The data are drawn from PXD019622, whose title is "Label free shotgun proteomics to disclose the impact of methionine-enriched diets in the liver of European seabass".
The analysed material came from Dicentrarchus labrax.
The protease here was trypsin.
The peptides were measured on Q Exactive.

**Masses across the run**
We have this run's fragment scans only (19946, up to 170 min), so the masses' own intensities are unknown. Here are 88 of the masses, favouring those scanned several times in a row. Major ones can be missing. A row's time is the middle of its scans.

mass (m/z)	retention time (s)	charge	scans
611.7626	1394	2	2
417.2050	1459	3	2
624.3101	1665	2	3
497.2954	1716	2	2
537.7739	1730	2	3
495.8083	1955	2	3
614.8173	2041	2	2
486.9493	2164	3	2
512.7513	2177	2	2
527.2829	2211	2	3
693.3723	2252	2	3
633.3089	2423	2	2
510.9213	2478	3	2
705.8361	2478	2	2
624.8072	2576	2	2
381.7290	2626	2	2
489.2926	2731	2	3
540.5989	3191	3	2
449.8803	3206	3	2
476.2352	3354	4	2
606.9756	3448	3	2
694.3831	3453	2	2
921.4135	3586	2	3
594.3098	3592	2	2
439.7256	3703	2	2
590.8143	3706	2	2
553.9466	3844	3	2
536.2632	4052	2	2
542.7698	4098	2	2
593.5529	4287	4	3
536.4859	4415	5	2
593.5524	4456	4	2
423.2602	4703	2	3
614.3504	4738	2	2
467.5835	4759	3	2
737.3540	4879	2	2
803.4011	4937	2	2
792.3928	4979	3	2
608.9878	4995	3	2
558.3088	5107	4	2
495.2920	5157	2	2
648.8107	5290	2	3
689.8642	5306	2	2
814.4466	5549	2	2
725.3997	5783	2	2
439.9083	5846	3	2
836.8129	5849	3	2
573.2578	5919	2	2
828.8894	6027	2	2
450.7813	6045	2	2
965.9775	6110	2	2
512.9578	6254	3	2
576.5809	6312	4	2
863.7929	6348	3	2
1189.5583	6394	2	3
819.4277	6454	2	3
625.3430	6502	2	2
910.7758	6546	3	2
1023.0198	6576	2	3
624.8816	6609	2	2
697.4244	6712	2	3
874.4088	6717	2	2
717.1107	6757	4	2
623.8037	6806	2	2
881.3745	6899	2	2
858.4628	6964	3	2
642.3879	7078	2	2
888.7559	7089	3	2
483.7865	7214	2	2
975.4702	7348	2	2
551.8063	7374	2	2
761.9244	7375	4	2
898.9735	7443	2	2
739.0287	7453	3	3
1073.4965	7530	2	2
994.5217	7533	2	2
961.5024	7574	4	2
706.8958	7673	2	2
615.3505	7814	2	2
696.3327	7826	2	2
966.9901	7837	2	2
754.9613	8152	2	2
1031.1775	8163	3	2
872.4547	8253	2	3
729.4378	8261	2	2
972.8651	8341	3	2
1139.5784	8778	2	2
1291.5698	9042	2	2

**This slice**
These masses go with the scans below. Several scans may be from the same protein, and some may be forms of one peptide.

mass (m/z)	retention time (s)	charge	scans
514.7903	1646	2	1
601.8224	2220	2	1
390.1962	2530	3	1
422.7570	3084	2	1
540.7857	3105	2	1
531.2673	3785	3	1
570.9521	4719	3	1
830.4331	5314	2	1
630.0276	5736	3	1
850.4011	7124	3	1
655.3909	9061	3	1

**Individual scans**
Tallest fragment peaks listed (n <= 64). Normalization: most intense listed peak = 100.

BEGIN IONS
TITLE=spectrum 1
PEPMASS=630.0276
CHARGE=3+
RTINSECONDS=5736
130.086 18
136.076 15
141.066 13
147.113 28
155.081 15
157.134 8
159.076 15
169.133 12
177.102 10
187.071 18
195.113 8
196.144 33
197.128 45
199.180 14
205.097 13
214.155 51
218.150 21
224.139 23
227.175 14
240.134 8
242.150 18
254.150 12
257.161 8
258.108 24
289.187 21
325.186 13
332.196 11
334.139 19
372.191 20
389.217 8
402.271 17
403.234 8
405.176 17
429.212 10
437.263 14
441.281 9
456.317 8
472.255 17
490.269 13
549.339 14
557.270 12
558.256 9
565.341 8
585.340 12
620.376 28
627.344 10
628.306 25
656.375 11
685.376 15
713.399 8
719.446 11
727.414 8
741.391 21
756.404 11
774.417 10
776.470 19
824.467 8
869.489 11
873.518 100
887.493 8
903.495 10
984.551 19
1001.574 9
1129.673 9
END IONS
Proposed sequence: QLFGEAIKQPGVAFIAAK
Reliability: high
Peak labels: 147.113 = y1+ | 218.150 = y2+ | 289.187 = y3+ | 402.271 = y4+ | 549.339 = y5+ | 620.376 = y6+ | 719.446 = y7+ | 776.470 = y8+ | 873.518 = y9+ | 437.263 = y9++ | 1001.574 = y10+ | 1129.673 = y11+ | 565.341 = y11++ | 242.150 = b2+ | 389.217 = b3+ | 887.493 = b8+ | 130.086 = y1-NH3+ | 984.551 = y10-NH3+ | 224.139 = b2-H2O+ | 372.191 = b3-NH3+ | 429.212 = b4-NH3+ | 557.270 = b5-H2O+ | 558.256 = b5-NH3+ | 628.306 = b6-H2O+ | 741.391 = b7-H2O+ | 869.489 = b8-H2O+ | 214.155 = a2+ | 155.081 = int. PG | 159.076 = int. GE-CO | 177.102 = int. FG-CO | 187.071 = int. GE | 205.097 = int. FG | 254.150 = int. PGV | 257.161 = int. KQ | 258.108 = int. GEA | 325.186 = int. PGVA | 332.196 = int. AFI | 334.139 = int. FGE | 403.234 = int. AFIA | 405.176 = int. FGEA | 441.281 = int. AIKQ | 472.255 = int. PGVAF | 585.340 = int. PGVAFI

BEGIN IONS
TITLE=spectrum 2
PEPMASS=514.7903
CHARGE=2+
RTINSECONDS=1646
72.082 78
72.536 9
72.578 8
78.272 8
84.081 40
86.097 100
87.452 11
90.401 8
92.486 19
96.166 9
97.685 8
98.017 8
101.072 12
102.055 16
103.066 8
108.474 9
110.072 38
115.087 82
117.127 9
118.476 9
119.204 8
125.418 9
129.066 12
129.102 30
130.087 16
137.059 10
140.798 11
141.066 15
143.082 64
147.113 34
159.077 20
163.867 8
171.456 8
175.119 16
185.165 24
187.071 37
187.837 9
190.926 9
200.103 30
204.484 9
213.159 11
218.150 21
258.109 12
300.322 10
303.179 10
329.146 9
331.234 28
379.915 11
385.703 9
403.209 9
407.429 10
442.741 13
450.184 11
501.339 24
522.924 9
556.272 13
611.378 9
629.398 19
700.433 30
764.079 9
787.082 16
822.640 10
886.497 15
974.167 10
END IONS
Proposed sequence: AAGEAQAVLAK
Reliability: high
Peak labels: 147.113 = y1+ | 218.150 = y2+ | 331.234 = y3+ | 501.339 = y5+ | 629.398 = y6+ | 700.433 = y7+ | 886.497 = y9+ | 143.082 = b2+ | 200.103 = b3+ | 329.146 = b4+ | 129.102 = y1-H2O+ | 130.087 = y1-NH3+ | 115.087 = a2+ | 129.066 = int. AG | 159.077 = int. GE-CO | 185.165 = int. VL-CO | 187.071 = int. GE | 213.159 = int. VL | 258.109 = int. AGE | 72.082 = imm V | 84.081 = imm K-NH3 | 86.097 = imm L/I | 101.072 = imm Q | 102.055 = imm E

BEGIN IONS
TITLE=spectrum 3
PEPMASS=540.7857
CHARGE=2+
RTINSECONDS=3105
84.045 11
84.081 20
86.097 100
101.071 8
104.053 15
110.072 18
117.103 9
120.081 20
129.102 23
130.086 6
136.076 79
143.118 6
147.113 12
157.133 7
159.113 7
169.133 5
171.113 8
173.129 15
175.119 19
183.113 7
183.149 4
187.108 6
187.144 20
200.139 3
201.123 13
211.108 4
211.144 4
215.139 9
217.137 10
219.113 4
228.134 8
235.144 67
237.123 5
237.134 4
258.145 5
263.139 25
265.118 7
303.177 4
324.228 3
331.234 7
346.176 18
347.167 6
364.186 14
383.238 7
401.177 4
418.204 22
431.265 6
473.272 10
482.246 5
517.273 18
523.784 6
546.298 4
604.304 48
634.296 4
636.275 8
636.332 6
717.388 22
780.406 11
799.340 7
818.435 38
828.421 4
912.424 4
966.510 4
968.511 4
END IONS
Proposed sequence: VYTLSVAGDR
Reliability: high
Peak labels: 175.119 = y1+ | 347.167 = y3+ | 418.204 = y4+ | 517.273 = y5+ | 604.304 = y6+ | 717.388 = y7+ | 818.435 = y8+ | 263.139 = b2+ | 364.186 = b3+ | 401.177 = y4-NH3+ | 482.246 = y9-H2O++ | 346.176 = b3-H2O+ | 235.144 = a2+ | 143.118 = int. VA-CO | 159.113 = int. SV-CO | 171.113 = int. VA | 173.129 = int. LS-CO | 183.113 = int. LS-H2O | 187.108 = int. SV | 187.144 = int. TL-CO | 201.123 = int. LS | 215.139 = int. TL | 228.134 = int. VAG | 237.123 = int. YT-CO | 258.145 = int. SVA | 265.118 = int. YT | 86.097 = imm L/I | 136.076 = imm Y

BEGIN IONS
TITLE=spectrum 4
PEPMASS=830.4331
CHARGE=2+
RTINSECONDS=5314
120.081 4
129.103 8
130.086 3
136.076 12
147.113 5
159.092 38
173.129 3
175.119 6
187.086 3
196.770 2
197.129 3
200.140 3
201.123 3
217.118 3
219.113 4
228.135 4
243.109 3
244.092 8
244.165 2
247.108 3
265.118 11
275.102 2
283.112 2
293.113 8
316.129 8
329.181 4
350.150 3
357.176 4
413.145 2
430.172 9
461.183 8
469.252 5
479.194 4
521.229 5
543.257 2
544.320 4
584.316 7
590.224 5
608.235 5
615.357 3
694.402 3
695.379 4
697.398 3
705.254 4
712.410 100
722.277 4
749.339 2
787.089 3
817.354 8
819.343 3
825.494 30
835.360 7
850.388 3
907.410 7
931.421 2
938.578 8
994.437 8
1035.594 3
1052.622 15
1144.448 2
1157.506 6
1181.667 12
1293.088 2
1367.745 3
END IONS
Proposed sequence: EYWENLLPASGRPK
Reliability: fairly high
Peak labels: 147.113 = y1+ | 244.165 = y2+ | 544.320 = y5+ | 615.357 = y6+ | 712.410 = y7+ | 825.494 = y8+ | 938.578 = y9+ | 1052.622 = y10+ | 1181.667 = y11+ | 1367.745 = y12+ | 293.113 = b2+ | 479.194 = b3+ | 608.235 = b4+ | 722.277 = b5+ | 835.360 = b6+ | 129.103 = y1-H2O+ | 130.086 = y1-NH3+ | 694.402 = y7-H2O+ | 695.379 = y7-NH3+ | 1035.594 = y10-NH3+ | 275.102 = b2-H2O+ | 461.183 = b3-H2O+ | 590.224 = b4-H2O+ | 705.254 = b5-NH3+ | 817.354 = b6-H2O+ | 931.421 = b7-NH3+ | 265.118 = a2+ | 200.140 = int. NL-CO | 228.135 = int. NL | 244.092 = int. EN | 316.129 = int. WE | 350.150 = int. YW | 357.176 = int. ENL | 430.172 = int. WEN | 469.252 = int. PASGR | 543.257 = int. WENL | 136.076 = imm Y | 159.092 = imm W

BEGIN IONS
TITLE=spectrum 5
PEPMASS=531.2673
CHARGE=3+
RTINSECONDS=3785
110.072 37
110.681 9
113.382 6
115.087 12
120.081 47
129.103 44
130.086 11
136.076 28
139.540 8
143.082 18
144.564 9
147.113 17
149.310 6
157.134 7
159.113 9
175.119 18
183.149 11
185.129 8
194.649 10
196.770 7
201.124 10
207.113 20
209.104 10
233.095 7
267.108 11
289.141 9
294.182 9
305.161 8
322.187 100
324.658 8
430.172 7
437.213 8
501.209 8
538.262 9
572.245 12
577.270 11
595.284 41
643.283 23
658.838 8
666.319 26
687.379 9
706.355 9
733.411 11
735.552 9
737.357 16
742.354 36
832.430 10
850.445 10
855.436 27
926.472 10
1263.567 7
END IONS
Proposed sequence: AAYEHAVLAAGTDFR
Reliability: high
Peak labels: 175.119 = y1+ | 322.187 = y2+ | 437.213 = y3+ | 538.262 = y4+ | 595.284 = y5+ | 666.319 = y6+ | 737.357 = y7+ | 850.445 = y8+ | 143.082 = b2+ | 572.245 = b5+ | 643.283 = b6+ | 742.354 = b7+ | 855.436 = b8+ | 926.472 = b9+ | 305.161 = y2-NH3+ | 577.270 = y5-H2O+ | 289.141 = y5-H2O++ | 324.658 = y6-H2O++ | 832.430 = y8-H2O+ | 115.087 = a2+ | 157.134 = int. LA-CO | 185.129 = int. LA | 209.104 = int. HA | 267.108 = int. EH | 430.172 = int. YEH | 501.209 = int. AYEH | 110.072 = imm H | 120.081 = imm F | 136.076 = imm Y

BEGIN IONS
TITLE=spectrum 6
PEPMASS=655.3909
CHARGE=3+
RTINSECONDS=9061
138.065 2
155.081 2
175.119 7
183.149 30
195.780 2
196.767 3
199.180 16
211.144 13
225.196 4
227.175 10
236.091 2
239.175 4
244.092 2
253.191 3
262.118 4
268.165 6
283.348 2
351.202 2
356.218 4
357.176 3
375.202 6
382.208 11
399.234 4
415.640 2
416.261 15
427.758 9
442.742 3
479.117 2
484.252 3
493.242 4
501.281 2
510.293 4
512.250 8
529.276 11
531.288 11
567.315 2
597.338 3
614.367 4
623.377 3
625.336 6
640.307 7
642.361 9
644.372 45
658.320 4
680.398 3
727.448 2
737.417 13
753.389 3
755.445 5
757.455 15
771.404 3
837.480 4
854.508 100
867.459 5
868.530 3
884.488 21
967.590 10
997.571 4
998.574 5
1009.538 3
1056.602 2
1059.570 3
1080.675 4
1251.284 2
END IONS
Proposed sequence: ILEPGLNFLIPILDQIR
Reliability: high
Peak labels: 175.119 = y1+ | 416.261 = y3+ | 531.288 = y4+ | 644.372 = y5+ | 757.455 = y6+ | 854.508 = y7+ | 427.758 = y7++ | 967.590 = y8+ | 1080.675 = y9+ | 227.175 = b2+ | 356.218 = b3+ | 510.293 = b5+ | 623.377 = b6+ | 737.417 = b7+ | 884.488 = b8+ | 997.571 = b9+ | 399.234 = y3-NH3+ | 837.480 = y7-NH3+ | 867.459 = b8-NH3+ | 199.180 = a2+ | 155.081 = int. PG | 183.149 = int. IP-CO | 211.144 = int. IP | 244.092 = int. DQ | 262.118 = int. NF | 268.165 = int. PGL | 357.176 = int. LDQ | 375.202 = int. LNF | 382.208 = int. PGLN | 529.276 = int. PGLNF | 567.315 = int. PILDQ | 642.361 = int. PGLNFL | 680.398 = int. PILDQI

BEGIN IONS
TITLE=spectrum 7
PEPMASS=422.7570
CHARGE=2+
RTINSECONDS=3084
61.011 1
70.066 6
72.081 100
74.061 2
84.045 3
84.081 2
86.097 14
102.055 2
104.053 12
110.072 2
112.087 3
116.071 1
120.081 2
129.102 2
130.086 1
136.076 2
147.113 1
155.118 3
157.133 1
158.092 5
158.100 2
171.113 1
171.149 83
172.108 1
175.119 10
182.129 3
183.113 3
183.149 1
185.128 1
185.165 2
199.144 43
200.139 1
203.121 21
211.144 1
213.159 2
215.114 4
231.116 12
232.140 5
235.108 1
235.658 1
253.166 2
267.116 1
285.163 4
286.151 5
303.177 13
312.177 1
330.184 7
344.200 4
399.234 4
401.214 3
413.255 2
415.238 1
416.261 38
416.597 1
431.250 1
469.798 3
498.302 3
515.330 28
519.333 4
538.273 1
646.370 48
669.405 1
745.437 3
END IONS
Proposed sequence: VVMVLAGR
Reliability: high
Peak labels: 175.119 = y1+ | 232.140 = y2+ | 303.177 = y3+ | 416.261 = y4+ | 515.330 = y5+ | 646.370 = y6+ | 745.437 = y7+ | 199.144 = b2+ | 330.184 = b3+ | 158.092 = y1-NH3+ | 215.114 = y2-NH3+ | 286.151 = y3-NH3+ | 399.234 = y4-NH3+ | 498.302 = y5-NH3+ | 312.177 = b3-H2O+ | 171.149 = a2+ | 157.133 = int. LA-CO | 185.128 = int. LA | 185.165 = int. VL-CO | 203.121 = int. VM-CO | 213.159 = int. VL | 231.116 = int. VM | 344.200 = int. MVL | 415.238 = int. MVLA | 72.081 = imm V | 86.097 = imm L/I | 104.053 = imm M | 112.087 = imm R-NH3

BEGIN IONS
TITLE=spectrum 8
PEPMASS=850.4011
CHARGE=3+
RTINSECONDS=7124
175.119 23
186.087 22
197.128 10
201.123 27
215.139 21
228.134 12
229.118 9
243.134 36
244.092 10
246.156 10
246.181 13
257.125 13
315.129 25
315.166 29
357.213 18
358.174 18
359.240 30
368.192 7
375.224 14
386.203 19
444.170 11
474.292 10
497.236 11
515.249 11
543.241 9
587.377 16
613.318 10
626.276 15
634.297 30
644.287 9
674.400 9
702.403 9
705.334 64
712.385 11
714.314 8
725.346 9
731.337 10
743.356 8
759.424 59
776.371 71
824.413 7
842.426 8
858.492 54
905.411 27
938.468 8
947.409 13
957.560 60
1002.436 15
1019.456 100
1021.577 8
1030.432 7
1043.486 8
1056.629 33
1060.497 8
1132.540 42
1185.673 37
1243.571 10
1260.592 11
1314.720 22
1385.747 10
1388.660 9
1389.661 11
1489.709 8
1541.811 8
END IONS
Proposed sequence: LEMSGNVTDITGAQINEAAC[Carbamidomethyl]DLAR
Reliability: high
Peak labels: 175.119 = y1+ | 246.156 = y2+ | 359.240 = y3+ | 634.297 = y5+ | 705.334 = y6+ | 776.371 = y7+ | 905.411 = y8+ | 1019.456 = y9+ | 1132.540 = y10+ | 1260.592 = y11+ | 1388.660 = y13+ | 1489.709 = y14+ | 243.134 = b2+ | 731.337 = b7+ | 947.409 = b9+ | 1060.497 = b10+ | 1002.436 = y9-NH3+ | 1243.571 = y11-NH3+ | 714.314 = b7-NH3+ | 215.139 = a2+ | 228.134 = int. IN | 229.118 = int. DI | 244.092 = int. NE | 257.125 = int. GAQ | 315.129 = int. NEA | 358.174 = int. SGNV | 1389.661 = y13+ isotope
Looks chimeric with: SINAEEVVVGDLVEVK/2 at m/z 850.46, with 201.123 = b2+ | 246.181 = y2+ | 315.166 = b3+ | 375.224 = y3+ | 386.203 = b4+ | 474.292 = y4+ | 515.249 = b5+ | 587.377 = y5+ | 644.287 = b6+ | 702.403 = y6+ | 743.356 = b7+ | 759.424 = y7+ | 842.426 = b8+ | 858.492 = y8+ | 957.560 = y9+ | 1056.629 = y10+ | 1185.673 = y11+ | 1314.720 = y12+ | 1385.747 = y13+

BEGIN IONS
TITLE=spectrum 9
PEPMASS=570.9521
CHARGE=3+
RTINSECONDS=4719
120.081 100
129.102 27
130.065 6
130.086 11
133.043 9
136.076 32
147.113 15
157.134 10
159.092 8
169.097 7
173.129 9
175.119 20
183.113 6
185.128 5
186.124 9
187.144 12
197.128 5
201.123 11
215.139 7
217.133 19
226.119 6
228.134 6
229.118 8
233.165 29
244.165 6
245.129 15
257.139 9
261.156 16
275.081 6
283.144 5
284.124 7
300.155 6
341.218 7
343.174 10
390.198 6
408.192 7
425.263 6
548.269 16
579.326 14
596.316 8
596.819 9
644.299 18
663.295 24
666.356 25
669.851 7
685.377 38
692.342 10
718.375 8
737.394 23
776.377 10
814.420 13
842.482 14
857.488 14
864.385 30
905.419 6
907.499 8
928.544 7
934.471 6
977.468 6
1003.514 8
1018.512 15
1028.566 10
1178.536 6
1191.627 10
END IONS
Proposed sequence: GSMPFYWSQRPNLK
Reliability: fairly high
Peak labels: 147.113 = y1+ | 842.482 = y7+ | 1028.566 = y8+ | 1191.627 = y9+ | 596.316 = y9++ | 669.851 = y10++ | 718.375 = y11++ | 129.102 = y1-H2O+ | 130.086 = y1-NH3+ | 408.192 = int. PFY | 120.081 = imm F | 136.076 = imm Y | 159.092 = imm W | 596.819 = y9++ isotope

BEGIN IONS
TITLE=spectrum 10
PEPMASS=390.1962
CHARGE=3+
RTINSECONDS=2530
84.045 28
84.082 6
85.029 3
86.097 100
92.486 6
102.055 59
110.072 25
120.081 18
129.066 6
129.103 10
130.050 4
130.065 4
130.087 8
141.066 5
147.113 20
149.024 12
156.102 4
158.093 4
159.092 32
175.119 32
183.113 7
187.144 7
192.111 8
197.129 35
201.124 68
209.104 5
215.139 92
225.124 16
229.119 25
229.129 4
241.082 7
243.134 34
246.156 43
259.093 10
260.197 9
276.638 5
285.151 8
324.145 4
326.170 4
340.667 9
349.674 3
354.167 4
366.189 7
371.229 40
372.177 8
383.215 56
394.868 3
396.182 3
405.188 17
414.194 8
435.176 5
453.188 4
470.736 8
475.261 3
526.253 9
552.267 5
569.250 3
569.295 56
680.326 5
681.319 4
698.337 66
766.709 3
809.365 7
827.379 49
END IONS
Proposed sequence: VELEEWHAR
Reliability: high
Peak labels: 175.119 = y1+ | 246.156 = y2+ | 383.215 = y3+ | 192.111 = y3++ | 569.295 = y4+ | 285.151 = y4++ | 698.337 = y5+ | 349.674 = y5++ | 827.379 = y6+ | 414.194 = y6++ | 470.736 = y7++ | 229.119 = b2+ | 158.093 = y1-NH3+ | 229.129 = y2-NH3+ | 366.189 = y3-NH3+ | 552.267 = y4-NH3+ | 276.638 = y4-NH3++ | 680.326 = y5-H2O+ | 340.667 = y5-H2O++ | 809.365 = y6-H2O+ | 405.188 = y6-H2O++ | 526.253 = y8-H2O++ | 201.124 = a2+ | 209.104 = int. HA | 215.139 = int. EL-CO | 225.124 = int. EL-H2O | 241.082 = int. EE-H2O | 243.134 = int. EL | 259.093 = int. EE | 324.145 = int. WH | 354.167 = int. ELE-H2O | 372.177 = int. ELE | 435.176 = int. EWH-H2O | 453.188 = int. EWH | 84.045 = imm E-H2O | 86.097 = imm L/I | 102.055 = imm E | 110.072 = imm H | 159.092 = imm W

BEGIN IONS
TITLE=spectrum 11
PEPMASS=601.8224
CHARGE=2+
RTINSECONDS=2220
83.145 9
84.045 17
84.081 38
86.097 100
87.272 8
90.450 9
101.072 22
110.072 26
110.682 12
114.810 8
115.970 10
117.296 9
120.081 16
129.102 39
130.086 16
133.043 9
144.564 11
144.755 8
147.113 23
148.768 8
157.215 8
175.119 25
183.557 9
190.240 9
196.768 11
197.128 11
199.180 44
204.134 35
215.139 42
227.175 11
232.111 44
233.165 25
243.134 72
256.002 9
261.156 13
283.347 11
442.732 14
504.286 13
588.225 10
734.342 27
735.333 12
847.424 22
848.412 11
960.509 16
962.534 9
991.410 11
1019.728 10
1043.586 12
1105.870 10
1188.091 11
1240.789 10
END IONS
Proposed sequence: LELLDDNSRK
Reliability: high
Peak labels: 147.113 = y1+ | 504.286 = y4+ | 734.342 = y6+ | 847.424 = y7+ | 960.509 = y8+ | 243.134 = b2+ | 129.102 = y1-H2O+ | 130.086 = y1-NH3+ | 215.139 = a2+ | 84.045 = imm E-H2O | 84.081 = imm K-NH3 | 86.097 = imm L/I

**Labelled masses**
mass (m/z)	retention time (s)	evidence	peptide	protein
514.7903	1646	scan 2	AAGEAQAVLAK	Stomatin-like protein 2, mitochondrial (A0A8C4HAL1)
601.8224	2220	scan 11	LELLDDNSRK	clta
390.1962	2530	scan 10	VELEEWHAR	clta
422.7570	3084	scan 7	VVMVLAGR	rpl27
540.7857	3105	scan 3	VYTLSVAGDR	bub3
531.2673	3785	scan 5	AAYEHAVLAAGTDFR	prpf39
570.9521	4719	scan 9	GSMPFYWSQRPNLK	sacm1la
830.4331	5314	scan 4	EYWENLLPASGRPK	Hcy-binding domain-containing protein (A0A8P4G9Z0)
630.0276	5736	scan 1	QLFGEAIKQPGVAFIAAK	ctsd
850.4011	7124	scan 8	LEMSGNVTDITGAQINEAAC[Carbamidomethyl]DLAR	Hcy-binding domain-containing protein (A0A8P4G9Z0)
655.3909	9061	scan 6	ILEPGLNFLIPILDQIR	a variant or close relative of Stomatin-like protein 2, mitochondrial (A0A8C4HAL1)

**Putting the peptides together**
- Scans 2 and 6: 2 peptides of Stomatin-like protein 2, mitochondrial (A0A8C4HAL1) or of its close relatives.
- Scans 4 and 8: 2 peptides of Hcy-binding domain-containing protein (A0A8P4G9Z0). These scans cover residues 88-111 and 353-366 of its 387 residues.
- Scans 10 and 11: 2 peptides of Clathrin light chain (clta, A0A8C4GHV0). These scans cover residues 105-114 and 125-133 of its 220 residues.